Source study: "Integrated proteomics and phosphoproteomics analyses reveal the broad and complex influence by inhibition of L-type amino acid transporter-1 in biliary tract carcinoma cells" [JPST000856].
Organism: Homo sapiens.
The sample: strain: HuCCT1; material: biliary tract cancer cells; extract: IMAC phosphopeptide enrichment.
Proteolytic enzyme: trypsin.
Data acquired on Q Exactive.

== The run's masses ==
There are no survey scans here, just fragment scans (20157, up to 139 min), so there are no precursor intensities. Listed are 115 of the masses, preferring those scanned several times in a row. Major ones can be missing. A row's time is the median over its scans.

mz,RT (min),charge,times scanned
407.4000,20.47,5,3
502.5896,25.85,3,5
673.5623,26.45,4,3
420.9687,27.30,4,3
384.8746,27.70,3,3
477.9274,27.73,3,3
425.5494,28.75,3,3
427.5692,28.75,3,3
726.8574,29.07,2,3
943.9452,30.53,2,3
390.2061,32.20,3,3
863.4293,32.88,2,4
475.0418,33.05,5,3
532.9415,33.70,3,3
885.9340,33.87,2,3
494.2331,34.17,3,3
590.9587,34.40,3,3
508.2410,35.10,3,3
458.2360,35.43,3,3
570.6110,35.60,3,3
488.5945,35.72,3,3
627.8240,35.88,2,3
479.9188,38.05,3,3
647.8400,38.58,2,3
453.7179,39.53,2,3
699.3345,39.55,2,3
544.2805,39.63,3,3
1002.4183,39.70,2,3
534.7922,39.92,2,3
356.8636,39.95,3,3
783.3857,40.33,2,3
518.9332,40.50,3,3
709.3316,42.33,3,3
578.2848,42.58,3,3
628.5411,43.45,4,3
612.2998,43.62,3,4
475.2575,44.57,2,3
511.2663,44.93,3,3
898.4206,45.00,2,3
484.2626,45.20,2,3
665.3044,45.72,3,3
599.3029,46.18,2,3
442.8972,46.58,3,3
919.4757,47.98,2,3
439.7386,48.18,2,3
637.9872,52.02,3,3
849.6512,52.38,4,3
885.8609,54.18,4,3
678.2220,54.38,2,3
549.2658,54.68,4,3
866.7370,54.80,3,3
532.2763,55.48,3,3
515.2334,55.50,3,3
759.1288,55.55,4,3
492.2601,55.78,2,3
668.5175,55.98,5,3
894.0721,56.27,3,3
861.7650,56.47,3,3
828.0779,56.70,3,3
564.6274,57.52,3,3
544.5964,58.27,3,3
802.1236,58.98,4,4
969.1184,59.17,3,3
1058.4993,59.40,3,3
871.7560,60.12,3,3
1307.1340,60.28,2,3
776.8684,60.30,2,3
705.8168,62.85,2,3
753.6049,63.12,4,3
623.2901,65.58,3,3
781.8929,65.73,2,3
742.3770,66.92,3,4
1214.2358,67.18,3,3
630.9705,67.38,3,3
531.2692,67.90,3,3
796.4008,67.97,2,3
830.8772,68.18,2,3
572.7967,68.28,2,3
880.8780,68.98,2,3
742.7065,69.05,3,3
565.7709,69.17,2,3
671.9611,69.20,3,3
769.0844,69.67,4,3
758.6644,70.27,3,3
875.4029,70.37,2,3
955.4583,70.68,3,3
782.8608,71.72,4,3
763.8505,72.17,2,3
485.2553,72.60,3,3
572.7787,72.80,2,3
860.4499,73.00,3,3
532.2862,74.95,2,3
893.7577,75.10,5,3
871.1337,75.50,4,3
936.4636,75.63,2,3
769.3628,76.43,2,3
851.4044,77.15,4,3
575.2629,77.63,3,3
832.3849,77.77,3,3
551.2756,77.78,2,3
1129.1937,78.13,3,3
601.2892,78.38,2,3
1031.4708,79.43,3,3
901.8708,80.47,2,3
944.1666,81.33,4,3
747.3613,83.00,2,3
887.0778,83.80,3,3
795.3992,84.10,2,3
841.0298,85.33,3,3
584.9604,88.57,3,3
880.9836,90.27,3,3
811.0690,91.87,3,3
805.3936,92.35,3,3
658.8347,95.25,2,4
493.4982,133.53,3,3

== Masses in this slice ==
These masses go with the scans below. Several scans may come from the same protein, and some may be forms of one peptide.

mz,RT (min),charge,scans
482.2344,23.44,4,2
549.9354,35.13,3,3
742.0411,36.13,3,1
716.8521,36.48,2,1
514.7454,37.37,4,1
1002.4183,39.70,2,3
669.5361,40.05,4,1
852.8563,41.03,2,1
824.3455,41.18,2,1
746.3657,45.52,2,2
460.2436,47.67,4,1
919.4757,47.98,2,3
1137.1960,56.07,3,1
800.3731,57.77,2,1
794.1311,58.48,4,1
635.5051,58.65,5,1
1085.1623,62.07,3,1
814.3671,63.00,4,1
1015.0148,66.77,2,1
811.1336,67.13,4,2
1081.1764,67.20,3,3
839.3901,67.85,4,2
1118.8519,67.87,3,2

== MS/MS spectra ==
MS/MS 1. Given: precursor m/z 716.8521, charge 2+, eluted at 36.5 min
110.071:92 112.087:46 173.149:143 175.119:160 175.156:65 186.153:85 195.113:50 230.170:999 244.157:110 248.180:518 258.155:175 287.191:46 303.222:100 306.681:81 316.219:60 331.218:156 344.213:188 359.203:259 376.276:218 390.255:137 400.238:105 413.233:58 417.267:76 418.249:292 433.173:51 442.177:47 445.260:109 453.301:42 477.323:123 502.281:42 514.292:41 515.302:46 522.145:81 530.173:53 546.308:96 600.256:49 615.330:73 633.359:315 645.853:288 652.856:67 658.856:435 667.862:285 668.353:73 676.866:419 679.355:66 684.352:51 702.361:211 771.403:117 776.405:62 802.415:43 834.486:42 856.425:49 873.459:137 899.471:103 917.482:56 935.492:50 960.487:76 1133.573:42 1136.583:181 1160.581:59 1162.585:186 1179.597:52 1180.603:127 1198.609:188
Interpreted peaks:
y1 +K(tmt): 376.276
y3 +PC(cam): 633.359
b1 +(tmt)-N: 344.213
b2 +T: 445.260
b3 +T: 546.308
b4-H2O: 615.330
b5-H3PO4: 702.361
a1: 316.219
a2: 417.267
prec-H3PO4(2+): 667.862
whole tag: 230.170
Ranking:
- (tmt)-NTTSS(ph)PC(cam)K(tmt) (60%)
- (tmt)-NTTS(ph)SPC(cam)K(tmt) (40%)
These differ only in where the modification sits.
From: Retinoic acid-induced protein 1 (RAI1, Q7Z5J4)

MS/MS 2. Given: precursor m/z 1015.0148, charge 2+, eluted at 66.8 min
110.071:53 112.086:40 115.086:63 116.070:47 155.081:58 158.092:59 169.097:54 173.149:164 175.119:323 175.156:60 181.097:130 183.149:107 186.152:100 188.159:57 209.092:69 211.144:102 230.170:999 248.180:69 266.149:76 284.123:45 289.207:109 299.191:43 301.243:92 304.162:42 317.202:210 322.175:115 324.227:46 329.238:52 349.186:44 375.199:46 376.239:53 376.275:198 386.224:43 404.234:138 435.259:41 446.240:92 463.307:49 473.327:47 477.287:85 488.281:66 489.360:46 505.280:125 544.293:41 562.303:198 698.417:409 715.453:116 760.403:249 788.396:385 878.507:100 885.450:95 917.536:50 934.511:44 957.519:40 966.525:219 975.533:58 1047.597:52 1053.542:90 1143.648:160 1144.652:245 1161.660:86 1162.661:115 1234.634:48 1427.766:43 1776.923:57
Interpreted peaks:
y1 +R: 175.119
y2 +E: 304.162
y3 +A: 375.199
y4 +L: 488.281
y6 +PL: 698.417
b1 +(tmt)-S: 317.202
b2 +S: 404.234
b3 +T: 505.280
b4 +G: 562.303
b6 +PE: 788.396
b7 +P: 885.450
b9 +PA: 1053.542
y1-NH3: 158.092
y8-H3PO4: 878.507
y11-H3PO4: 1143.648
b2-H2O: 386.224
b4-H2O: 544.293
a1: 289.207
a2: 376.239
a3: 477.287
a6: 760.403
internal PPA: 266.149
internal GPE: 284.123
internal PLL: 324.227
imm. R-NH3: 112.086
whole tag: 230.170
Ranking:
- (tmt)-SSTGPEPPAPT(ph)PLLAER (99%)
From: Serine/arginine repetitive matrix protein 2 (SRRM2, Q9UQ35)

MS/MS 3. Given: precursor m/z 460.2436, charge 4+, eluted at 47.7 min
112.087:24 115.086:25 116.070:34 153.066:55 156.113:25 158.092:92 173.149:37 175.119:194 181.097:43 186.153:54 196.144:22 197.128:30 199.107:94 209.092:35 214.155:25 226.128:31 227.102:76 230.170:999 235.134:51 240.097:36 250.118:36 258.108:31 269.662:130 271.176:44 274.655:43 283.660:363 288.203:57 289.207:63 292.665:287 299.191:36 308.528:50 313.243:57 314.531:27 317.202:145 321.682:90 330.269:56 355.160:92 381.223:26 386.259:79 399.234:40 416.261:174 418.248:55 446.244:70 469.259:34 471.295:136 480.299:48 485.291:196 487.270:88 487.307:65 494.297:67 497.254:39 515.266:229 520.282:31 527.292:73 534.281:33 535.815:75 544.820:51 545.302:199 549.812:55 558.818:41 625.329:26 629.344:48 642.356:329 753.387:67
Interpreted peaks:
y1 +R: 175.119
y2 +L: 288.203
y3 +Q: 416.261
y4 +E: 545.302
y5 +P: 642.356
y5(2+): 321.682
b1 +(tmt)-S: 317.202
b2 +E: 446.244
b5(2+) +S(ph)PK(tmt): 534.281
y1-NH3: 158.092
y2-NH3: 271.176
y3-NH3: 399.234
y4-H2O: 527.292
y5-NH3: 625.329
y6-H2O: 753.387
b3-H3PO4: 515.266
b5-H3PO4(2+): 485.291
b6-H3PO4(2+): 549.812
a1: 289.207
a2: 418.248
internal PEQ: 355.160
imm. R-NH3: 112.087
whole tag: 230.170
Ranking:
- (tmt)-SES(ph)PK(tmt)EPEQLR (99%)
From: Heterogeneous nuclear ribonucleoprotein A1 (HNRNPA1, P09651) (or a close relative)

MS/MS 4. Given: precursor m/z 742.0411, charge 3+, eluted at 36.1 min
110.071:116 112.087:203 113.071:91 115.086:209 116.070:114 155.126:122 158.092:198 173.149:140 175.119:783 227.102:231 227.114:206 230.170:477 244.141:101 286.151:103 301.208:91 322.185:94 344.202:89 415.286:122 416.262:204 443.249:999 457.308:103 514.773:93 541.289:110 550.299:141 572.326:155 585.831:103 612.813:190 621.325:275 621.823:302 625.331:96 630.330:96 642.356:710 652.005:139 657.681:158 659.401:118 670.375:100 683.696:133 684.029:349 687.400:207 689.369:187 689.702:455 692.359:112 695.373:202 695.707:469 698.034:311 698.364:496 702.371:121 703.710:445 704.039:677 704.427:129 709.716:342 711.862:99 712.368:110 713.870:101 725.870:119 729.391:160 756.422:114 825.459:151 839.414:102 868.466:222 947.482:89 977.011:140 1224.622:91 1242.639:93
Interpreted peaks:
y1 +R: 175.119
y3 +IQ: 416.262
y5 +PE: 642.356
y7(2+) +SR: 443.249
y9(2+) +VD: 550.299
b1 +(tmt)-A: 301.208
b2 +R: 457.308
b4 +TE: 687.400
b4(2+): 344.202
y1-NH3: 158.092
y2-NH3: 286.151
y5-NH3: 625.331
y7-NH3: 868.466
y9-H2O(2+): 541.289
b4-NH3: 670.375
b5-H3PO4: 756.422
b9-H3PO4(2+): 621.325
a4: 659.401
imm. R-NH3: 112.087
whole tag: 230.170
b9-H3PO4(2+) isotope: 621.823
Ranking:
- (tmt)-ARTES(ph)RDVDSRPEIQR (95%)
From: CKLF-like MARVEL transmembrane domain-containing protein 4 (CMTM4, Q8IZR5)

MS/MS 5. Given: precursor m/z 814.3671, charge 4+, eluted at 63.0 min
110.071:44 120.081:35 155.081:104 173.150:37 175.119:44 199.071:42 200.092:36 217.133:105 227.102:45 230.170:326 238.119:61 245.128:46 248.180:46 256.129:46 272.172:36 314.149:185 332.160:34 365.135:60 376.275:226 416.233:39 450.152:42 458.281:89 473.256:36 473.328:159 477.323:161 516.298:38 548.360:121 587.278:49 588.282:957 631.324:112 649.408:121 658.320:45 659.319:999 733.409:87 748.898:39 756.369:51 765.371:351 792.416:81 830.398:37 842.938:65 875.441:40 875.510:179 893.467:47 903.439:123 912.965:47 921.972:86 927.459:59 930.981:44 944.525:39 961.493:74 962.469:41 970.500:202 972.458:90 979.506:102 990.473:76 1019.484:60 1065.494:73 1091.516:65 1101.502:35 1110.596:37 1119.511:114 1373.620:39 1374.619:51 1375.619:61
Interpreted peaks:
y1 +K(tmt): 376.275
y2 +T: 477.323
y3 +A: 548.360
y4 +T: 649.408
y6 +PE: 875.510
b2 +(tmt)-GE: 416.233
b3 +G: 473.256
b4 +D: 588.282
b5 +A: 659.319
b6 +P: 756.369
b7 +F: 903.439
b8 +S: 990.473
b9 +E: 1119.511
y7-H3PO4: 944.525
b8-H2O: 972.458
b9-H2O: 1101.502
a5: 631.324
a7: 875.441
a9: 1091.516
internal PG: 155.081
internal PF-CO: 217.133
internal EP: 227.102
internal PGT-H2O: 238.119
internal PF: 245.128
internal PGT: 256.129
internal PFS-H2O: 314.149
internal PFS: 332.160
imm. F: 120.081
whole tag: 230.170
Ranking:
- (tmt)-GEGDAPFSEPGTTS(ph)TQRPSS(ph)PETATK(tmt) selected as M+1 (20%)
- (tmt)-GEGDAPFSEPGTTSTQRPS(ph)S(ph)PETATK(tmt) selected as M+1 (20%)
- (tmt)-GEGDAPFSEPGTTST(ph)QRPSS(ph)PETATK(tmt) selected as M+1 (15%)
- (tmt)-GEGDAPFSEPGTT(ph)STQRPSS(ph)PETATK(tmt) selected as M+1 (15%)
These differ only in where the modification sits.
From: Serine/arginine repetitive matrix protein 2 (SRRM2, Q9UQ35), if the peptide is right

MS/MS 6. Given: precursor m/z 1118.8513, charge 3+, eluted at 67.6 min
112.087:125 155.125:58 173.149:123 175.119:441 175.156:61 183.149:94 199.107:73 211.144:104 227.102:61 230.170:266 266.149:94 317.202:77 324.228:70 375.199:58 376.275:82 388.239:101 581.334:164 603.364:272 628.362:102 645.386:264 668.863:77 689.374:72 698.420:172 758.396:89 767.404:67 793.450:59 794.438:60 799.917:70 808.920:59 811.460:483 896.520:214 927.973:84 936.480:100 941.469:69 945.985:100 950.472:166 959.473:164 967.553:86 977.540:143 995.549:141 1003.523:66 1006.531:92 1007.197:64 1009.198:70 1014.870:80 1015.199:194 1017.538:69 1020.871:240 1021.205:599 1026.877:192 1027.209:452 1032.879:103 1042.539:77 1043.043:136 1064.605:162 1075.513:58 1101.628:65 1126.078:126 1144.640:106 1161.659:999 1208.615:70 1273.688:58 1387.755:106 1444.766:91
Interpreted peaks:
y1 +R: 175.119
y3 +AE: 375.199
y6 +PLL: 698.420
y8 +PT: 896.520
y9 +A: 967.553
y10 +P: 1064.605
y11 +P: 1161.659
y11(2+): 581.334
y13 +PE: 1387.755
y14 +G: 1444.766
b1 +(tmt)-S: 317.202
b2 +A: 388.239
b4 +TR: 645.386
y11-NH3: 1144.640
y12-NH3: 1273.688
y20-H3PO4(2+): 1042.539
b4-NH3: 628.362
b6-H3PO4: 811.460
b8-H3PO4: 1075.513
internal PL-CO: 183.149
internal PT: 199.107
internal PL: 211.144
internal PE: 227.102
internal PPA: 266.149
internal PLL: 324.228
imm. R-NH3: 112.087
whole tag: 230.170
y20-H3PO4(2+) isotope: 1043.043
Ranking:
- (tmt)-SATRPS(ph)PS(ph)PERS(ph)STGPEPPAPTPLLAER (15%)
- (tmt)-SATRPS(ph)PSPERSS(ph)T(ph)GPEPPAPTPLLAER (15%)
- (tmt)-SATRPS(ph)PS(ph)PERSST(ph)GPEPPAPTPLLAER (10%)
- (tmt)-SATRPS(ph)PSPERS(ph)ST(ph)GPEPPAPTPLLAER (10%)
These differ only in where the modification sits.
From: Serine/arginine repetitive matrix protein 2 (SRRM2, Q9UQ35), if the peptide is right

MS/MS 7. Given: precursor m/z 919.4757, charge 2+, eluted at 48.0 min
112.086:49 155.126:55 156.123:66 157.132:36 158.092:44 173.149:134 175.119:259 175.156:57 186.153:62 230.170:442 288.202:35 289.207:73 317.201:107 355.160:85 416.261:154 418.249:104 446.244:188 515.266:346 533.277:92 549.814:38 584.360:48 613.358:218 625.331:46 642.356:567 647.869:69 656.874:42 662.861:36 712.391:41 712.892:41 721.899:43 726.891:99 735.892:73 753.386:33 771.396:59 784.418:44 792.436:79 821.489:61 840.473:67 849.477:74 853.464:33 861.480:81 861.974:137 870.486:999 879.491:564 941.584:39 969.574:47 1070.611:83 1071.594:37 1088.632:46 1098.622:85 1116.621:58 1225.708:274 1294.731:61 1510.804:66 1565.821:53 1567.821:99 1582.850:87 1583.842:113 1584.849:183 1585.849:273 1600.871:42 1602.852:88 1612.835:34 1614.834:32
Same neutral mass as scan 3, at another charge and at about the same time. The peaks in common include that scan's b1, b2, y1, y2, y3 and y5.
Interpreted peaks:
y1 +R: 175.119
y2 +L: 288.202
y3 +Q: 416.261
y5 +PE: 642.356
y6 +E: 771.396
y8 +PK(tmt): 1225.708
y8(2+): 613.358
b1 +(tmt)-S: 317.201
b2 +E: 446.244
y1-NH3: 158.092
y5-NH3: 625.331
y6-H2O: 753.386
y9-H3PO4: 1294.731
y9-H3PO4(2+): 647.869
y10-H3PO4(2+): 712.391
b3-H3PO4: 515.266
b5-H3PO4: 969.574
b6-H3PO4: 1098.622
b6-H3PO4(2+): 549.814
b8-H3PO4(2+): 662.861
b9-H3PO4(2+): 726.891
a1: 289.207
a2: 418.249
prec-H3PO4(2+): 870.486
internal PEQ: 355.160
internal PK(tmt)E: 584.360
imm. R-NH3: 112.086
whole tag: 230.170
y10-H3PO4(2+) isotope: 712.892
Ranking:
- (tmt)-SES(ph)PK(tmt)EPEQLR (99%)
From: Heterogeneous nuclear ribonucleoprotein A1 (HNRNPA1, P09651) (or a close relative)

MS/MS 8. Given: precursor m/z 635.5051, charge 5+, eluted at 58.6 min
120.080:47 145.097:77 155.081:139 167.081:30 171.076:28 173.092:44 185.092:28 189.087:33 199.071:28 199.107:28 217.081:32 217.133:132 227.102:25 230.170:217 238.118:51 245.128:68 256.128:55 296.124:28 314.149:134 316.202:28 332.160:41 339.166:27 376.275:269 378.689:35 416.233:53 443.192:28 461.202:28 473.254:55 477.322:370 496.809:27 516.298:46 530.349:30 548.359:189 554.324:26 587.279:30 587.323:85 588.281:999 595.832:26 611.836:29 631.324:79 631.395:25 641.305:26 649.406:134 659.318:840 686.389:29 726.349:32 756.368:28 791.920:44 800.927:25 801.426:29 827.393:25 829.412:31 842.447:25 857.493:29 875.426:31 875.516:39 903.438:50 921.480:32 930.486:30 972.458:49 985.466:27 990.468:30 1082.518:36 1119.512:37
Interpreted peaks:
y1 +K(tmt): 376.275
y2 +T: 477.322
y3 +A: 548.359
y4 +T: 649.406
b2 +(tmt)-GE: 416.233
b3 +G: 473.254
b4 +D: 588.281
b5 +A: 659.318
b6 +P: 756.368
b7 +F: 903.438
b8 +S: 990.468
b9 +E: 1119.512
y3-H2O: 530.349
y4-H2O: 631.395
y4-H2O(2+): 316.202
y6-H2O: 857.493
y13-H3PO4(2+): 800.927
y16-H3PO4(2+): 930.486
b5-H2O: 641.305
b8-H2O: 972.458
a5: 631.324
internal TA-CO: 145.097
internal PG: 155.081
internal PS-H2O: 167.081
internal TS-H2O: 171.076
internal TA: 173.092
internal PS: 185.092
internal TS: 189.087
internal SE-H2O: 199.071
internal EP-CO: 199.107
internal SE: 217.081
internal PF-CO: 217.133
internal EP: 227.102
internal PGT-H2O: 238.118
internal PF: 245.128
internal PGT: 256.128
internal PFS-H2O: 314.149
internal PFS: 332.160
internal PFSE: 461.202
imm. F: 120.080
whole tag: 230.170
y13-H3PO4(2+) isotope: 801.426
Ranking:
- (tmt)-GEGDAPFSEPGTTSTQRPSS(ph)PETATK(tmt) (60%)
- (tmt)-GEGDAPFSEPGTTSTQRPS(ph)SPETATK(tmt) (15%)
- (tmt)-GEGDAPFSEPGTTS(ph)TQRPSSPETATK(tmt) (10%)
- (tmt)-GEGDAPFSEPGTTST(ph)QRPSSPETATK(tmt) (10%)
These differ only in where the modification sits.
From: Serine/arginine repetitive matrix protein 2 (SRRM2, Q9UQ35)

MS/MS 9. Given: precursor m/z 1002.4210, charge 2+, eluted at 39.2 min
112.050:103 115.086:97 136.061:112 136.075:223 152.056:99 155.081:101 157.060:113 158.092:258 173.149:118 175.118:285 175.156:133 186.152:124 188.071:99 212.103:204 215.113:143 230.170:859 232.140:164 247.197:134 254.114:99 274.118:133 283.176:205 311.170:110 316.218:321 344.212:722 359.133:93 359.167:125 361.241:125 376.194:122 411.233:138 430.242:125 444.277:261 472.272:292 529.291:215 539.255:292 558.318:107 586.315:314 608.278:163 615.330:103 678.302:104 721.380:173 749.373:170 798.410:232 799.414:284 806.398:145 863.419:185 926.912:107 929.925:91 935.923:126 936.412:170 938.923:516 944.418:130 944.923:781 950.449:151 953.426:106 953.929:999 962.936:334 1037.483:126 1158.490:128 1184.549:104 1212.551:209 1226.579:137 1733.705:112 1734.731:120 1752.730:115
Interpreted peaks:
y1 +R: 175.118
y2 +G: 232.140
y4 +GS: 376.194
y5 +Y: 539.255
b1 +(tmt)-N: 344.212
b2 +Q: 472.272
b3 +G: 529.291
b4 +G: 586.315
b5 +Y: 749.373
b6 +G: 806.398
b7 +G: 863.419
b8 +S: 950.449
b9 +S: 1037.483
y1-NH3: 158.092
y2-NH3: 215.113
y4-NH3: 359.167
y6-H3PO4: 608.278
a1: 316.218
a2: 444.277
a4: 558.318
a5: 721.380
prec-H3PO4(2+): 953.426
imm. Y: 136.075
whole tag: 230.170
Ranking:
- (tmt)-NQGGYGGSSSSSS(ph)YGSGR (65%)
- (tmt)-NQGGYGGSSSS(ph)SSYGSGR (10%)
- (tmt)-NQGGYGGSSSSS(ph)SYGSGR (10%)
- (tmt)-NQGGYGGSSS(ph)SSSYGSGR (10%)
These differ only in where the modification sits.
From: Heterogeneous nuclear ribonucleoprotein A1 (HNRNPA1, P09651) (or a close relative)

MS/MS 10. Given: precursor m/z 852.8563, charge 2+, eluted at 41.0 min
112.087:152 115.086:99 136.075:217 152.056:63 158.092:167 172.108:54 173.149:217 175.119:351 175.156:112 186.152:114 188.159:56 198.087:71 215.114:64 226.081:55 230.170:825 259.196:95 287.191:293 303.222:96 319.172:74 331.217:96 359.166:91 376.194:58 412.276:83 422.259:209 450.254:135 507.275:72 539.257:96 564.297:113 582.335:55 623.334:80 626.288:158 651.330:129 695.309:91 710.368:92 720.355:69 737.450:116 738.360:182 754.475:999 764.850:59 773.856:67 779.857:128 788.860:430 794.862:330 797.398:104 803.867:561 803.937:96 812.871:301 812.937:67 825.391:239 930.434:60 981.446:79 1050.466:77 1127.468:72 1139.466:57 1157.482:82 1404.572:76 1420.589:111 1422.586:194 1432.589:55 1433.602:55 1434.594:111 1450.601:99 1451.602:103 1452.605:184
Interpreted peaks:
y1 +R: 175.119
y3 +SG: 319.172
y4 +G: 376.194
y5 +Y: 539.257
y6 +S: 626.288
b1 +(tmt)-G: 287.191
b2 +Y: 450.254
b3 +G: 507.275
b4 +G: 564.297
b5 +S: 651.330
b6 +S: 738.360
b7 +S: 825.391
y1-NH3: 158.092
y2-NH3: 215.114
y4-NH3: 359.166
y7-H3PO4: 695.309
y13-H3PO4: 1157.482
b6-H2O: 720.355
b9-H3PO4: 981.446
a1: 259.196
a2: 422.259
a5: 623.334
a6: 710.368
a7: 797.398
prec-H3PO4(2+): 803.867
imm. R-NH3: 112.087
imm. Y: 136.075
whole tag: 230.170
Ranking:
- (tmt)-GYGGSSSSS(ph)SYGSGR (90%)
- (tmt)-GYGGSSSS(ph)SSYGSGR (5%)
These differ only in where the modification sits.
From: Heterogeneous nuclear ribonucleoprotein A1 (HNRNPA1, P09651) (or a close relative)

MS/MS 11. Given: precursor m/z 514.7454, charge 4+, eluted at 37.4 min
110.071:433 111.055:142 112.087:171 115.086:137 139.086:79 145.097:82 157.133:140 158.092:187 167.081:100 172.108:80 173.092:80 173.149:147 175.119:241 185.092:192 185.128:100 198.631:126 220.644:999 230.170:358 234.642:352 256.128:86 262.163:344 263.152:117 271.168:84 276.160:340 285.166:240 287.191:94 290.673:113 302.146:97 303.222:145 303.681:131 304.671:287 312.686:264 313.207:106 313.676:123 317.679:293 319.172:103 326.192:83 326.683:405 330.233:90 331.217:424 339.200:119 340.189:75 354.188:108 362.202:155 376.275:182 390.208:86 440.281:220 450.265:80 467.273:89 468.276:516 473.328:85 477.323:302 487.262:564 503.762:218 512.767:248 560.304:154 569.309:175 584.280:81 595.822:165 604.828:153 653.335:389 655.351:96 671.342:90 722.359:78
Interpreted peaks:
y1 +R: 175.119
y3 +SG: 319.172
y4 +A: 390.208
y5 +P: 487.262
y7 +PS: 671.342
b1 +(tmt)-T: 331.217
b2 +H: 468.276
b2(2+): 234.642
y1-NH3: 158.092
y3-NH3: 302.146
y7-H2O: 653.335
y11-H3PO4(2+): 512.767
y12-H3PO4(2+): 569.309
y13-H3PO4(2+): 604.828
y14-H3PO4(2+): 655.351
b2-H2O: 450.265
b3-H3PO4(2+): 276.160
b4-H3PO4(2+): 326.683
b5-H3PO4(2+): 362.202
a1: 303.222
a2: 440.281
internal TA-CO: 145.097
internal AL-CO: 157.133
internal PS-H2O: 167.081
internal TA: 173.092
internal PS: 185.092
internal AL: 185.128
internal SPA: 256.128
internal AGR: 285.166
imm. H: 110.071
imm. R-NH3: 112.087
whole tag: 230.170
Ranking:
- (tmt)-THT(ph)TALAGRS(ph)PSPASGR (50%)
- (tmt)-THTT(ph)ALAGRS(ph)PSPASGR (35%)
- (tmt)-THT(ph)TALAGRSPS(ph)PASGR (5%)
- (tmt)-THTT(ph)ALAGRSPS(ph)PASGR (5%)
These differ only in where the modification sits.
From: Serine/arginine repetitive matrix protein 2 (SRRM2, Q9UQ35)

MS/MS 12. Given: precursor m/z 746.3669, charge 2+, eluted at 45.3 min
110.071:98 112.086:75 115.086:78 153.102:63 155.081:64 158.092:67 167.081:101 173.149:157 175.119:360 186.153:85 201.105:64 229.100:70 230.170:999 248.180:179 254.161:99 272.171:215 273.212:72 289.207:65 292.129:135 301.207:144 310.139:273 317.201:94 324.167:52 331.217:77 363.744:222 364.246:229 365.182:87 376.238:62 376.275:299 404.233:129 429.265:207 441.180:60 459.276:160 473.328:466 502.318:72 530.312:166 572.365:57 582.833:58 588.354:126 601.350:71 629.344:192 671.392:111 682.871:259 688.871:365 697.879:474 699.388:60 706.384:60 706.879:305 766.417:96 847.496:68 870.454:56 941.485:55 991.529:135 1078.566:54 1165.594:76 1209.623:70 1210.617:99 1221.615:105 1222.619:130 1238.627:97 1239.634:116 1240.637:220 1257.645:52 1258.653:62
Interpreted peaks:
y1 +K(tmt): 376.275
y2 +P: 473.328
b1 +(tmt)-A: 301.207
b2 +Q: 429.265
b4 +LE: 671.392
a1: 273.212
whole tag: 230.170
Ranking:
- (tmt)-AQLES(ph)T(ph)PK(tmt) (75%)
From: FERM and PDZ domain-containing protein 3 (FRMPD3, Q5JV73), if the peptide is right

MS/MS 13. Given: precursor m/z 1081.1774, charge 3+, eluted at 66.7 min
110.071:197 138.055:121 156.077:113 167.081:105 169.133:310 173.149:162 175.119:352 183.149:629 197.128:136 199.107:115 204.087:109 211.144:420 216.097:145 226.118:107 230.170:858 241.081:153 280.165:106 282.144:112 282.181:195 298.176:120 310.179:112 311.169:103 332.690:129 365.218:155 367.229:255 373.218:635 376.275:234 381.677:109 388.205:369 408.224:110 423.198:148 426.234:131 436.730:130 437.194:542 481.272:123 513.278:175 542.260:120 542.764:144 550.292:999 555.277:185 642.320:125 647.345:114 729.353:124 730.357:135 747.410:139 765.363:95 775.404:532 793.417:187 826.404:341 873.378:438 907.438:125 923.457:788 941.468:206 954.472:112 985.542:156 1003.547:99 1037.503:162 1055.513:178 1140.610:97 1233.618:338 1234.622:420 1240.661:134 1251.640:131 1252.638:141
Interpreted peaks:
y1 +R: 175.119
y3 +PT: 373.218
b1 +(tmt)-H: 367.229
b3 +GG: 481.272
b6 +S(ph)PQ: 873.378
b6(2+): 437.194
b8(2+) +PL: 542.260
y5-H3PO4: 513.278
y6-H3PO4: 642.320
y7-H3PO4: 729.353
y8-H3PO4: 826.404
y9-H3PO4: 923.457
y10-H3PO4: 1037.503
y12-H3PO4: 1233.618
b4-H3PO4: 550.292
b5-H3PO4: 647.345
b6-H3PO4: 775.404
b6-H3PO4(2+): 388.205
b7-H3PO4(2+): 436.730
b8-H3PO4: 985.542
internal PV-CO: 169.133
internal PL-CO: 183.149
internal PV: 197.128
internal TP: 199.107
internal PL: 211.144
internal SQ: 216.097
internal PQ: 226.118
internal PLS-H2O: 280.165
internal PPS: 282.144
internal PLA: 282.181
internal PLS: 298.176
internal PVN: 311.169
internal PVNP: 408.224
internal PLSQ: 426.234
internal PLSQE: 555.277
imm. H: 110.071
whole tag: 230.170
b8(2+) isotope: 542.764
y12-H3PO4 isotope: 1234.622
Ranking:
- (tmt)-HGGS(ph)PQPLATTPLSQEPVNPPSEAS(ph)PTR (98%)
From: Serine/arginine repetitive matrix protein 2 (SRRM2, Q9UQ35)

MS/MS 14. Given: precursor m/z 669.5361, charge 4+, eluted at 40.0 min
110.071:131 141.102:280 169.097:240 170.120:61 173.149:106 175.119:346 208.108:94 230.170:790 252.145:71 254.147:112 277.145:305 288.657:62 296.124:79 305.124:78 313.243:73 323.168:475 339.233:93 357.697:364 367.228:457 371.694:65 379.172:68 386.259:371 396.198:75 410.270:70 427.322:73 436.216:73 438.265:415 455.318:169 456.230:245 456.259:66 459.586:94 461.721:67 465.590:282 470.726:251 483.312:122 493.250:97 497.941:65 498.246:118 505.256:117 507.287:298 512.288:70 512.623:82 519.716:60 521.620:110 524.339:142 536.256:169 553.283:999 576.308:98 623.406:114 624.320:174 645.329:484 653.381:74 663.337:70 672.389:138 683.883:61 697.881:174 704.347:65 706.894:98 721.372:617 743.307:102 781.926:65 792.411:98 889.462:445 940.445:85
Interpreted peaks:
y1 +R: 175.119
y4 +GSH: 456.230
y5 +P: 553.283
y5(2+): 277.145
y6 +A: 624.320
y7 +P: 721.372
y8 +A: 792.411
y9 +P: 889.462
y11(2+) +PK(tmt): 672.389
b1 +(tmt)-H: 367.228
b2 +A: 438.265
y5-NH3: 536.256
y7-NH3: 704.347
y12-H3PO4(2+): 706.894
b3-H3PO4: 507.287
b3-H3PO4(2+): 254.147
a1: 339.233
a2: 410.270
internal PA-CO: 141.102
internal PA: 169.097
internal PAPG: 323.168
internal PGSH: 379.172
internal PK(tmt)-CO: 427.322
internal PK(tmt): 455.318
internal PK(tmt)PA: 623.406
imm. H: 110.071
whole tag: 230.170
Ranking:
- (tmt)-HAS(ph)S(ph)S(ph)PES(ph)PK(tmt)PAPAPGSHR (98%)
From: Serine/arginine repetitive matrix protein 2 (SRRM2, Q9UQ35)

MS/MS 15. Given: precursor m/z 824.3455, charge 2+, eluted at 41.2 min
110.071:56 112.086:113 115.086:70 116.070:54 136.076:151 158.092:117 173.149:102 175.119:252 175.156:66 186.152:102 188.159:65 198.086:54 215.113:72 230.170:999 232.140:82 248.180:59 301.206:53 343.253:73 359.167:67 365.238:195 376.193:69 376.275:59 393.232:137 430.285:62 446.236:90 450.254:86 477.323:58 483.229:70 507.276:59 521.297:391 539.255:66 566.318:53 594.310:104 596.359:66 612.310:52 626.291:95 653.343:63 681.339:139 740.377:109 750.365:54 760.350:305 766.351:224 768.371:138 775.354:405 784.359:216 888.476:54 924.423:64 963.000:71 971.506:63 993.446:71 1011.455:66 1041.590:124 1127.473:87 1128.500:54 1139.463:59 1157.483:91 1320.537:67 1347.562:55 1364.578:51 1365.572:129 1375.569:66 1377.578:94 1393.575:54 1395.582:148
Against scan 10, the neutral mass is about 57.02 Da lighter. Shared peaks include scan 10's y1, y4, y5 and y6. Moved by the same mass: that scan's b2 to 393.232 (b1 here), b3 to 450.254 (b2 here), b4 to 507.276 (b3 here), b5 to 594.310 (b4 here), b6 to 681.339 (b5 here).
Interpreted peaks:
y1 +R: 175.119
y2 +G: 232.140
y4 +GS: 376.193
y5 +Y: 539.255
y6 +S: 626.291
b1 +(tmt)-Y: 393.232
b2 +G: 450.254
b3 +G: 507.276
b4 +S: 594.310
b5 +S: 681.339
b6 +S: 768.371
y1-NH3: 158.092
y2-NH3: 215.113
y4-NH3: 359.167
y13-H3PO4: 1157.483
b6-H2O: 750.365
b8-H3PO4: 924.423
b9-H3PO4: 1011.455
a1: 365.238
a5: 653.343
a6: 740.377
prec-H3PO4(2+): 775.354
imm. R-NH3: 112.086
imm. Y: 136.076
whole tag: 230.170
Ranking:
- (tmt)-YGGSSSSS(ph)SYGSGR (70%)
- (tmt)-YGGSSSS(ph)SSYGSGR (20%)
These differ only in where the modification sits.
From: Heterogeneous nuclear ribonucleoprotein A1 (HNRNPA1, P09651) (or a close relative)

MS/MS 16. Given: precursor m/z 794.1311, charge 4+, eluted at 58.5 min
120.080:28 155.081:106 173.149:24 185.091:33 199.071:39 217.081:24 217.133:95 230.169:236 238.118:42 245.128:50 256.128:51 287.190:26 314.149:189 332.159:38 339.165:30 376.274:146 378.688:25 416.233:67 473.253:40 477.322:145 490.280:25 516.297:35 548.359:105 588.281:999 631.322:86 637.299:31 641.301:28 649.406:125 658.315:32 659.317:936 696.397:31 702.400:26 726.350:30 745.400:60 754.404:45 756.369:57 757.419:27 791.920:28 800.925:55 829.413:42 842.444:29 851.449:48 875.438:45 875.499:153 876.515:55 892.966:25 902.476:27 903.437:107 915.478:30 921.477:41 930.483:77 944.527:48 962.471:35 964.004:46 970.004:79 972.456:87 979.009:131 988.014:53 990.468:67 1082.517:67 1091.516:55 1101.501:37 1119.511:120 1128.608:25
Interpreted peaks:
y1 +K(tmt): 376.274
y2 +T: 477.322
y3 +A: 548.359
y4 +T: 649.406
y6 +PE: 875.499
b1 +(tmt)-G: 287.190
b2 +E: 416.233
b3 +G: 473.253
b4 +D: 588.281
b5 +A: 659.317
b6 +P: 756.369
b7 +F: 903.437
b8 +S: 990.468
b9 +E: 1119.511
y7-H3PO4: 944.527
y9-H3PO4: 1128.608
y13-H3PO4(2+): 800.925
y14-H3PO4(2+): 851.449
y16-H3PO4(2+): 930.483
y17-H3PO4(2+): 979.009
b5-H2O: 641.301
b8-H2O: 972.456
b9-H2O: 1101.501
a5: 631.322
a7: 875.438
a8: 962.471
a9: 1091.516
internal PG: 155.081
internal PS: 185.091
internal SE-H2O: 199.071
internal SE: 217.081
internal PF-CO: 217.133
internal PGT-H2O: 238.118
internal PF: 245.128
internal PGT: 256.128
internal PFS-H2O: 314.149
internal PFS: 332.159
imm. F: 120.080
whole tag: 230.169
Ranking:
- (tmt)-GEGDAPFSEPGTTSTQRPSS(ph)PETATK(tmt) (85%)
- (tmt)-GEGDAPFSEPGTTSTQRPS(ph)SPETATK(tmt) (5%)
These differ only in where the modification sits.
From: Serine/arginine repetitive matrix protein 2 (SRRM2, Q9UQ35)

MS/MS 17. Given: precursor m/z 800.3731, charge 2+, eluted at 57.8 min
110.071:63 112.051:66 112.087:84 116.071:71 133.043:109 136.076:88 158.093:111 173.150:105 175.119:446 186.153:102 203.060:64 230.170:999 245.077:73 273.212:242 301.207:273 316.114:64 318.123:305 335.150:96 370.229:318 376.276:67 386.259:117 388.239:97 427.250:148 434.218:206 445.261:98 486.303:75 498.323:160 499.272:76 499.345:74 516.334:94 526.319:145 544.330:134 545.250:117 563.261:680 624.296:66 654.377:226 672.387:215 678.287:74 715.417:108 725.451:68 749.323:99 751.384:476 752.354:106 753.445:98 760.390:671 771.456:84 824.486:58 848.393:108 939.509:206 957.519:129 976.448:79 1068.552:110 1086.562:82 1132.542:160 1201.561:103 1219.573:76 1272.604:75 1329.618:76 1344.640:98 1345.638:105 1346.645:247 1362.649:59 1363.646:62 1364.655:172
Interpreted peaks:
y1 +R: 175.119
y2 +C(cam): 335.150
y3 +V: 434.218
y4 +E: 563.261
y5 +D: 678.287
y6 +A: 749.323
y7 +V: 848.393
y8 +Q: 976.448
y10 +GV: 1132.542
b1 +(tmt)-A: 301.207
b4 +S(ph)GV: 624.296
b5 +Q: 752.354
y1-NH3: 158.093
y2-NH3: 318.123
y4-H2O: 545.250
y11-H3PO4: 1201.561
b2-H3PO4: 370.229
b3-H3PO4: 427.250
b4-H3PO4: 526.319
b5-H3PO4: 654.377
b6-H3PO4: 753.445
b7-H3PO4: 824.486
b8-H3PO4: 939.509
b9-H3PO4: 1068.552
a1: 273.212
prec-H3PO4(2+): 751.384
internal DE: 245.077
internal ADE: 316.114
imm. R-NH3: 112.087
imm. C(cam): 133.043
whole tag: 230.170
Ranking:
- (tmt)-AS(ph)GVQVADEVC(cam)R (99%)
From: Destrin (DSTN, P60981)

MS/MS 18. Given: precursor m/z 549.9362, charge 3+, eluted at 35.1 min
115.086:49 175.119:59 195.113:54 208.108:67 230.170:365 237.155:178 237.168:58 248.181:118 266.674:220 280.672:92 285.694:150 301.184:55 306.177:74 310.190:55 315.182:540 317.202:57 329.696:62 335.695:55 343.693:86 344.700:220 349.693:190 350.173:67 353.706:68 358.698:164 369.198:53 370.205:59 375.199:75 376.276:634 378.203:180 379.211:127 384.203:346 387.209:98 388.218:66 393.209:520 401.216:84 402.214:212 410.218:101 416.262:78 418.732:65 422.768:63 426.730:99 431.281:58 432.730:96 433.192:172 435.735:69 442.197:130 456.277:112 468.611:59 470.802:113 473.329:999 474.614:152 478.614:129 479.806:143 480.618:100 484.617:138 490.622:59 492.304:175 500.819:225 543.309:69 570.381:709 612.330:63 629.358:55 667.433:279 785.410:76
Interpreted peaks:
y1 +K(tmt): 376.276
y2 +P: 473.329
y2(2+): 237.168
y3 +P: 570.381
y3(2+): 285.694
y4 +P: 667.433
b1 +(tmt)-S: 317.202
b2(2+) +R: 237.155
b3(2+) +S: 280.672
b2-NH3: 456.277
b3-NH3: 543.309
b4-H3PO4: 629.358
b4-H3PO4(2+): 315.182
b5-H3PO4(2+): 358.698
b6-H3PO4(2+): 442.197
internal PP: 195.113
whole tag: 230.170
Ranking:
- (tmt)-SRSS(ph)SS(ph)PPPK(tmt) (90%)
- (tmt)-SRSSS(ph)S(ph)PPPK(tmt) (5%)
These differ only in where the modification sits.
From: Serine/arginine repetitive matrix protein 2 (SRRM2, Q9UQ35)

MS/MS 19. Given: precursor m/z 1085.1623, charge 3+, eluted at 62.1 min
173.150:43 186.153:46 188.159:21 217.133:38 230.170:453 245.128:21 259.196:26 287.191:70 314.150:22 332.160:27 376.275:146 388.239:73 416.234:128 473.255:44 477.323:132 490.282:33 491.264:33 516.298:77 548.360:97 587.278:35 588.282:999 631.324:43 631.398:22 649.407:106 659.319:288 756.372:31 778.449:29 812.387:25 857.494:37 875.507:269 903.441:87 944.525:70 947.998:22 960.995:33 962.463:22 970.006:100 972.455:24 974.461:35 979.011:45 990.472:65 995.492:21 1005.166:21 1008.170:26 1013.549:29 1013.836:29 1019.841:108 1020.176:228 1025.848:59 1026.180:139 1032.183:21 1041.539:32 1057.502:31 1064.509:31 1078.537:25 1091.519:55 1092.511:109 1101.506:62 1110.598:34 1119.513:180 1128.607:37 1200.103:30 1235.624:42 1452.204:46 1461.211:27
Interpreted peaks:
y1 +K(tmt): 376.275
y2 +T: 477.323
y3 +A: 548.360
y4 +T: 649.407
y5 +E: 778.449
y6 +P: 875.507
b1 +(tmt)-G: 287.191
b2 +E: 416.234
b3 +G: 473.255
b4 +D: 588.282
b5 +A: 659.319
b6 +P: 756.372
b7 +F: 903.441
b8 +S: 990.472
b9 +E: 1119.513
y4-H2O: 631.398
y6-H2O: 857.494
y7-H3PO4: 944.525
y9-H3PO4: 1128.607
b8-H2O: 972.455
b9-H2O: 1101.506
b19-H3PO4(2+): 1057.502
a1: 259.196
a2: 388.239
a5: 631.324
a9: 1091.519
internal PF-CO: 217.133
internal PF: 245.128
internal PFS-H2O: 314.150
internal PFS: 332.160
whole tag: 230.170
Ranking:
- (tmt)-GEGDAPFSEPGTTS(ph)TQRPSS(ph)PETATK(tmt) (25%)
- (tmt)-GEGDAPFSEPGT(ph)TSTQRPSS(ph)PETATK(tmt) (20%)
- (tmt)-GEGDAPFSEPGTT(ph)STQRPSS(ph)PETATK(tmt) (20%)
- (tmt)-GEGDAPFSEPGTTST(ph)QRPSS(ph)PETATK(tmt) (15%)
These differ only in where the modification sits.
From: Serine/arginine repetitive matrix protein 2 (SRRM2, Q9UQ35), if the peptide is right

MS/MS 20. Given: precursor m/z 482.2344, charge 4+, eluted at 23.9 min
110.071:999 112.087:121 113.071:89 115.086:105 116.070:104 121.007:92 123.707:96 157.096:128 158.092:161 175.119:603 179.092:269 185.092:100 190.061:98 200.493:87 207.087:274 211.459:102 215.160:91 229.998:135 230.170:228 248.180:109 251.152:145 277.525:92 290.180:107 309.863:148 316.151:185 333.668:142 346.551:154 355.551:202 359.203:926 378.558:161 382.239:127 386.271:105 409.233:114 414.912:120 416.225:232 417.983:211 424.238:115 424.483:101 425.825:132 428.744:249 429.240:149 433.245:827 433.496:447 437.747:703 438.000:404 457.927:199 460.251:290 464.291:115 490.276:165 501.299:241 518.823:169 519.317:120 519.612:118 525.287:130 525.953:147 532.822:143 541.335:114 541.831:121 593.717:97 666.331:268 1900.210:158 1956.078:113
Interpreted peaks:
y1 +R: 175.119
y3 +PS: 359.203
y4 +T: 460.251
b1 +(tmt)-R: 386.271
b2 +D: 501.299
b2(2+): 251.152
y1-NH3: 158.092
y6-H3PO4: 666.331
y6-H3PO4(2+): 333.668
b4-H3PO4(2+): 464.291
b5-H3PO4(2+): 532.822
imm. H: 110.071
imm. R-NH3: 112.087
whole tag: 230.170
Ranking:
- (tmt)-RDK(tmt)S(ph)HS(ph)HTPSR (90%)
- (tmt)-RDK(tmt)S(ph)HSHT(ph)PSR (5%)
These differ only in where the modification sits.
From: Serine/arginine repetitive matrix protein 2 (SRRM2, Q9UQ35)

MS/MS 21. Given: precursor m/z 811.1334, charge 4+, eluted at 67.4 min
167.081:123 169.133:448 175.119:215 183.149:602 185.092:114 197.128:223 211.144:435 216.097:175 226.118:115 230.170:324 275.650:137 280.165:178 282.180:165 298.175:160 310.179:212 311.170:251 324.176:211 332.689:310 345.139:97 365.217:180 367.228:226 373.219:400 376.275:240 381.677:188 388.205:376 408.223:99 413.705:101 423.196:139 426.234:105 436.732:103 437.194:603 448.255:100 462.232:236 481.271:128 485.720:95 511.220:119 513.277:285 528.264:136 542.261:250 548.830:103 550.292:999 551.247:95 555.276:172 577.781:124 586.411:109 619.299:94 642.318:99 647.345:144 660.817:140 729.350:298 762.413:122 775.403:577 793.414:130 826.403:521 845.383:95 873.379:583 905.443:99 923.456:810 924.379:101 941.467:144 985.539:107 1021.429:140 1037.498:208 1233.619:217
The same neutral mass as scan 13, at another charge. Shared peaks include scan 13's b1, b3, b6, b6(2+), b8(2+), y1 and y3.
Interpreted peaks:
y1 +R: 175.119
y3 +PT: 373.219
y8: 924.379
y9 +P: 1021.429
y9(2+): 511.220
b1 +(tmt)-H: 367.228
b3 +GG: 481.271
b6 +S(ph)PQ: 873.379
b6(2+): 437.194
b7(2+) +P: 485.720
b8(2+) +L: 542.261
b9(2+) +A: 577.781
y5-H3PO4: 513.277
y6-H3PO4: 642.318
y7-H3PO4: 729.350
y8-H3PO4: 826.403
y8-H3PO4(2+): 413.705
y9-H3PO4: 923.456
y9-H3PO4(2+): 462.232
y10-H3PO4: 1037.498
y12-H3PO4: 1233.619
b4-H3PO4: 550.292
b4-H3PO4(2+): 275.650
b5-H3PO4: 647.345
b5-H3PO4(2+): 324.176
b6-H3PO4: 775.403
b6-H3PO4(2+): 388.205
b7-H3PO4(2+): 436.732
b8-H3PO4: 985.539
b10-H2O(2+): 619.299
a6: 845.383
internal PS-H2O: 167.081
internal PV-CO: 169.133
internal PL-CO: 183.149
internal PS: 185.092
internal PV: 197.128
internal PL: 211.144
internal SQ: 216.097
internal PQ: 226.118
internal PLS-H2O: 280.165
internal PLA: 282.180
internal PLS: 298.175
internal PVN: 311.170
internal SQE: 345.139
internal PVNP: 408.223
internal PLSQ: 426.234
internal PLSQE: 555.276
whole tag: 230.170
Ranking:
- (tmt)-HGGS(ph)PQPLATTPLSQEPVNPPSEAS(ph)PTR (98%)
From: Serine/arginine repetitive matrix protein 2 (SRRM2, Q9UQ35)

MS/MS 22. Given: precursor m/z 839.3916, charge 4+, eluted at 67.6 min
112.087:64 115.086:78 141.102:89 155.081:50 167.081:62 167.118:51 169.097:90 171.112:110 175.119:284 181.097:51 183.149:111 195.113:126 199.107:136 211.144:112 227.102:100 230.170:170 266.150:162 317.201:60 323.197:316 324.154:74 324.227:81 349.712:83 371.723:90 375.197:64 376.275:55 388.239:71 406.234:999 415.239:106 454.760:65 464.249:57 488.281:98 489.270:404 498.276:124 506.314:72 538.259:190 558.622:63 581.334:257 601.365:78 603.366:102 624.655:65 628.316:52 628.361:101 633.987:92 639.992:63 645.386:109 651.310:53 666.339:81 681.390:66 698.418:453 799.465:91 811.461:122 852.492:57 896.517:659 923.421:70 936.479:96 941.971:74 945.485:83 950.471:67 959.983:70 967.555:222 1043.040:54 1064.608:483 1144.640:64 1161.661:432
Interpreted peaks:
y1 +R: 175.119
y3 +AE: 375.197
y4 +L: 488.281
y5 +L: 601.365
y6 +P: 698.418
y6(2+): 349.712
y7 +T: 799.465
y8 +P: 896.517
y9 +A: 967.555
y10 +P: 1064.608
y11 +P: 1161.661
y11(2+): 581.334
b1 +(tmt)-S: 317.201
b2 +A: 388.239
b4 +TR: 645.386
b4(2+): 323.197
b5(2+) +P: 371.723
y6-NH3: 681.390
y11-NH3: 1144.640
b4-NH3: 628.361
b6-H3PO4: 811.461
b6-H3PO4(2+): 406.234
b7-H3PO4(2+): 454.760
b8-H3PO4(2+): 538.259
b10-H3PO4(2+): 651.310
internal PA-CO: 141.102
internal GP: 155.081
internal PP-CO: 167.118
internal PA: 169.097
internal PT-CO: 171.112
internal PT-H2O: 181.097
internal PL-CO: 183.149
internal PP: 195.113
internal PT: 199.107
internal PL: 211.144
internal PE: 227.102
internal PPA: 266.150
internal PEP: 324.154
internal PLL: 324.227
internal PPAPT: 464.249
imm. R-NH3: 112.087
whole tag: 230.170
Ranking:
- (tmt)-SATRPS(ph)PS(ph)PERSS(ph)TGPEPPAPTPLLAER (35%)
- (tmt)-SATRPS(ph)PS(ph)PERS(ph)STGPEPPAPTPLLAER (25%)
- (tmt)-SATRPS(ph)PS(ph)PERSST(ph)GPEPPAPTPLLAER (25%)
These differ only in where the modification sits.
From: Serine/arginine repetitive matrix protein 2 (SRRM2, Q9UQ35)

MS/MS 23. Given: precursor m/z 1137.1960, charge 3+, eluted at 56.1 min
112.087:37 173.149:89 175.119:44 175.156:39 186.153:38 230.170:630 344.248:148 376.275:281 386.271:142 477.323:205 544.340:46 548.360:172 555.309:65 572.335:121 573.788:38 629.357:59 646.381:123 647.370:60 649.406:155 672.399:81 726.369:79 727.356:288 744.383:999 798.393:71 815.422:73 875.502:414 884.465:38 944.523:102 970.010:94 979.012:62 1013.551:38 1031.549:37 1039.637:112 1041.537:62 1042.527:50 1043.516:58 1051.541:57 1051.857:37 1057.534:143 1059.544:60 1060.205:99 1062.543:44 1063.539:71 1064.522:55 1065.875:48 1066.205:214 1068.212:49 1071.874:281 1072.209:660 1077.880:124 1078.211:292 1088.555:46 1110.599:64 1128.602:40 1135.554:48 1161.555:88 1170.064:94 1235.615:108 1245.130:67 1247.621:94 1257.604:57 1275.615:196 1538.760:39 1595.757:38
Interpreted peaks:
y1 +K(tmt): 376.275
y2 +T: 477.323
y3 +A: 548.360
y4 +T: 649.406
y6 +PE: 875.502
b1 +(tmt)-R: 386.271
b3 +GE: 572.335
b4 +G: 629.357
b5 +D: 744.383
b6 +A: 815.422
b8 +PF: 1059.544
b9(2+) +S: 573.788
b10 +E: 1275.615
y7-H3PO4: 944.523
y8-H3PO4: 1031.549
y9-H3PO4: 1128.602
b3-NH3: 555.309
b5-H2O: 726.369
b5-NH3: 727.356
b6-NH3: 798.393
b8-H2O: 1041.537
b10-H2O: 1257.604
b18-H3PO4(2+): 1043.516
b20-H3PO4(2+): 1135.554
a3: 544.340
a10: 1247.621
imm. R-NH3: 112.087
whole tag: 230.170
Ranking:
- (tmt)-RGEGDAPFSEPGTTS(ph)TQRPSS(ph)PETATK(tmt) (30%)
- (tmt)-RGEGDAPFSEPGTT(ph)STQRPSS(ph)PETATK(tmt) (25%)
- (tmt)-RGEGDAPFSEPGT(ph)TSTQRPSS(ph)PETATK(tmt) (25%)
- (tmt)-RGEGDAPFSEPGTTST(ph)QRPSS(ph)PETATK(tmt) (20%)
These differ only in where the modification sits.
From: Serine/arginine repetitive matrix protein 2 (SRRM2, Q9UQ35)

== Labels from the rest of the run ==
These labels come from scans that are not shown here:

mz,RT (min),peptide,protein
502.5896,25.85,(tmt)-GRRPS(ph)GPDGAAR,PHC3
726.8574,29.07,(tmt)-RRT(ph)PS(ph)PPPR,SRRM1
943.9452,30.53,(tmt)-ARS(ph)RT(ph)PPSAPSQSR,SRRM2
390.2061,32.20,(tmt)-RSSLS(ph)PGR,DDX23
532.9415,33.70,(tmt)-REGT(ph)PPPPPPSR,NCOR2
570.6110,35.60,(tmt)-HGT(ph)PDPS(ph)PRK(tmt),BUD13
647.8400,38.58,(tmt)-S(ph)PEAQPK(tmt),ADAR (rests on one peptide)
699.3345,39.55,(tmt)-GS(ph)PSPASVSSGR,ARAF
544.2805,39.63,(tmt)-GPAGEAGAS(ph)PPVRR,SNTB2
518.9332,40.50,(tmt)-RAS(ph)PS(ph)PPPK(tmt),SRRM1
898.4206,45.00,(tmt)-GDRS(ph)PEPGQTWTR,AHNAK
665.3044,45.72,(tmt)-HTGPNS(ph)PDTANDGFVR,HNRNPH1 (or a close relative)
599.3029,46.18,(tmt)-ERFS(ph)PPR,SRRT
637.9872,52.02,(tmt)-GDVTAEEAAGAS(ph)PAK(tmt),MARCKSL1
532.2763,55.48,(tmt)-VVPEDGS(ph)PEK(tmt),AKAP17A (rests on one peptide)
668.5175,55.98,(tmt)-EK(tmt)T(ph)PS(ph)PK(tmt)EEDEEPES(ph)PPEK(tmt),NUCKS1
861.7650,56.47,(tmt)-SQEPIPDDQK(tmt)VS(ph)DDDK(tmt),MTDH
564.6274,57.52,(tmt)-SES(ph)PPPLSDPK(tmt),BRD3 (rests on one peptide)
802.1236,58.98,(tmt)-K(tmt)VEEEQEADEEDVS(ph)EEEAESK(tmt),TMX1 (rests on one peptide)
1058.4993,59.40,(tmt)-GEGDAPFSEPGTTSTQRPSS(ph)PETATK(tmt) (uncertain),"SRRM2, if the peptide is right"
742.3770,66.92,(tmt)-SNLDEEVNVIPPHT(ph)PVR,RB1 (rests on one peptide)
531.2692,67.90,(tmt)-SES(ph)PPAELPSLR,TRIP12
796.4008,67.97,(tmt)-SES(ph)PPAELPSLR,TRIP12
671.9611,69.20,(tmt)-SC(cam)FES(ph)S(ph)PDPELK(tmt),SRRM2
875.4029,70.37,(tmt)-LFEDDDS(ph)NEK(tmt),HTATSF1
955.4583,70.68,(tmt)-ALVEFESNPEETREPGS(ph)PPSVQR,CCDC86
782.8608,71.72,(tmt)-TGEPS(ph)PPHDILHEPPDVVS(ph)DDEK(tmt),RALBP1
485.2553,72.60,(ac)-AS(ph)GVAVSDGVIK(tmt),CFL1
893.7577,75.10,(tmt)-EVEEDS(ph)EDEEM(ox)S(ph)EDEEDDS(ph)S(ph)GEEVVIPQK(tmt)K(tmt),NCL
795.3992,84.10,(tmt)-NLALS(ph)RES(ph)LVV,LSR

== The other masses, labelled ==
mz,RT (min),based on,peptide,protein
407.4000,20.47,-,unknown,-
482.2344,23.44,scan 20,(tmt)-RDK(tmt)S(ph)HS(ph)HTPSR (site uncertain),SRRM2
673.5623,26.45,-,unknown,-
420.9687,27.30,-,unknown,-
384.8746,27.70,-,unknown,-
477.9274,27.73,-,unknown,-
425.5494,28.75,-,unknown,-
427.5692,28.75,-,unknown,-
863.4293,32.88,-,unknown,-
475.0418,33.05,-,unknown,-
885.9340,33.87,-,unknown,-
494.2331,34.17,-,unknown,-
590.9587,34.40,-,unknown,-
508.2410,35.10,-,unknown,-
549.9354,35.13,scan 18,(tmt)-SRSS(ph)SS(ph)PPPK(tmt) (site uncertain),SRRM2
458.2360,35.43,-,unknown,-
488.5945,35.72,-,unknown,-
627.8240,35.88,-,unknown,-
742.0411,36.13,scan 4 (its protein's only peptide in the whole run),(tmt)-ARTES(ph)RDVDSRPEIQR,CMTM4 (rests on one peptide)
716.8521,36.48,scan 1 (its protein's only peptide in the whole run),(tmt)-NTTSS(ph)PC(cam)K(tmt) (site uncertain),RAI1 (rests on one peptide)
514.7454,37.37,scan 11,(tmt)-THT(ph)TALAGRS(ph)PSPASGR (site uncertain),SRRM2
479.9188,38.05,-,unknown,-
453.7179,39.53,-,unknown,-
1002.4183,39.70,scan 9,(tmt)-NQGGYGGSSSSSS(ph)YGSGR (site uncertain),HNRNPA1 (or a close relative)
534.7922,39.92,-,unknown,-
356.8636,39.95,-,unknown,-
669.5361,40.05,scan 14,(tmt)-HAS(ph)S(ph)S(ph)PES(ph)PK(tmt)PAPAPGSHR,SRRM2
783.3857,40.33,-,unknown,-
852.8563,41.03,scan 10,(tmt)-GYGGSSSSS(ph)SYGSGR (site uncertain),HNRNPA1 (or a close relative)
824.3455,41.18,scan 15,(tmt)-YGGSSSSS(ph)SYGSGR (site uncertain),HNRNPA1 (or a close relative)
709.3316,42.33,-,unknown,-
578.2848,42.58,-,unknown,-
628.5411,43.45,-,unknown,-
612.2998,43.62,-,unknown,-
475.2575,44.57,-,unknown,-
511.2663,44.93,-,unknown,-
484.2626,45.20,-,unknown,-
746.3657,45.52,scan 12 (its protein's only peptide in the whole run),(tmt)-AQLES(ph)T(ph)PK(tmt) (uncertain),"FRMPD3, if the peptide is right (rests on one peptide)"
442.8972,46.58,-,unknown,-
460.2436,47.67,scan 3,(tmt)-SES(ph)PK(tmt)EPEQLR,HNRNPA1 (or a close relative)
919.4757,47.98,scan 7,(tmt)-SES(ph)PK(tmt)EPEQLR,HNRNPA1 (or a close relative)
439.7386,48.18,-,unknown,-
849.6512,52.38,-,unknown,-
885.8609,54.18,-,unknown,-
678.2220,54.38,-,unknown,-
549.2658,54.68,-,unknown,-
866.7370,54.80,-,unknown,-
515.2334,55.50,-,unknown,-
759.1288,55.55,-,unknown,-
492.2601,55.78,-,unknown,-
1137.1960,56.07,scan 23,(tmt)-RGEGDAPFSEPGTTS(ph)TQRPSS(ph)PETATK(tmt) (site uncertain),SRRM2
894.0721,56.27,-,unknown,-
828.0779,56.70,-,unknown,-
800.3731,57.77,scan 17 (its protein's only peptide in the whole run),(tmt)-AS(ph)GVQVADEVC(cam)R,DSTN (rests on one peptide)
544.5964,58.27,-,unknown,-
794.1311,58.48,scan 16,(tmt)-GEGDAPFSEPGTTSTQRPSS(ph)PETATK(tmt) (site uncertain),SRRM2
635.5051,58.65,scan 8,(tmt)-GEGDAPFSEPGTTSTQRPSS(ph)PETATK(tmt) (site uncertain),SRRM2
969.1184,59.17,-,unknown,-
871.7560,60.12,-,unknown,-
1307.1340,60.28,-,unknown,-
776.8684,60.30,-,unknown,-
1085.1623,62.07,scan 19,(tmt)-GEGDAPFSEPGTTS(ph)TQRPSS(ph)PETATK(tmt) (only a guess),"SRRM2, if the peptide is right"
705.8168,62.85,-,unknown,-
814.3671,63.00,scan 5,(tmt)-GEGDAPFSEPGTTS(ph)TQRPSS(ph)PETATK(tmt) selected as M+1 (only a guess),"SRRM2, if the peptide is right"
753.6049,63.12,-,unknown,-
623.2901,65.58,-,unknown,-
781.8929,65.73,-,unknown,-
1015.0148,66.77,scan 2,(tmt)-SSTGPEPPAPT(ph)PLLAER,SRRM2
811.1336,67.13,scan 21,(tmt)-HGGS(ph)PQPLATTPLSQEPVNPPSEAS(ph)PTR,SRRM2
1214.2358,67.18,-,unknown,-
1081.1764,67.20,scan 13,(tmt)-HGGS(ph)PQPLATTPLSQEPVNPPSEAS(ph)PTR,SRRM2
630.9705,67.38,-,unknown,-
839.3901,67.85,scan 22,(tmt)-SATRPS(ph)PS(ph)PERSS(ph)TGPEPPAPTPLLAER (site uncertain),SRRM2
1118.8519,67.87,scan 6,(tmt)-SATRPS(ph)PS(ph)PERS(ph)STGPEPPAPTPLLAER (only a guess),"SRRM2, if the peptide is right"
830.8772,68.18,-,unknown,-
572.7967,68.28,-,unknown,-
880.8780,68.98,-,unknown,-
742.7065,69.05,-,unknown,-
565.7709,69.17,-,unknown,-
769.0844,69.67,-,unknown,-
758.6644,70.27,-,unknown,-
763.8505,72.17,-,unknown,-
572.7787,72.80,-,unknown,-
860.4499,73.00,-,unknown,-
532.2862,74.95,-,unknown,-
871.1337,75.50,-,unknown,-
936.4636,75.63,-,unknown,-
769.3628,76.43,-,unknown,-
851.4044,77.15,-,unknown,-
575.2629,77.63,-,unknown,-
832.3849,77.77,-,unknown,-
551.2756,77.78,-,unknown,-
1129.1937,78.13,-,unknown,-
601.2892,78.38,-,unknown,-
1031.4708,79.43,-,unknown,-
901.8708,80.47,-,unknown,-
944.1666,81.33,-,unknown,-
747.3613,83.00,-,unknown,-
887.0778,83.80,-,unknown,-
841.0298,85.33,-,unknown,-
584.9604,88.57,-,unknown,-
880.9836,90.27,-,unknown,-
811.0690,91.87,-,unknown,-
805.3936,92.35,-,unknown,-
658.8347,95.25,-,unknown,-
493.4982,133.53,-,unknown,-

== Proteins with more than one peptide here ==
- Scans 2, 8, 11, 13, 14, 16, 18, 20, 21, 22 and 23: 9 peptides of Serine/arginine repetitive matrix protein 2 (SRRM2, Q9UQ35). These scans cover residues 286-329, 346-401, 433-451, 469-479 and 815-824 of its 2752 residues. Scans 5, 6 and 19 may belong here too.
- Scans 3, 7, 9, 10 and 15: 4 peptides of Heterogeneous nuclear ribonucleoprotein A1 (HNRNPA1, P09651). These scans cover residues 4-14 and 353-370 of its 372 residues. Each could also come from a close relative.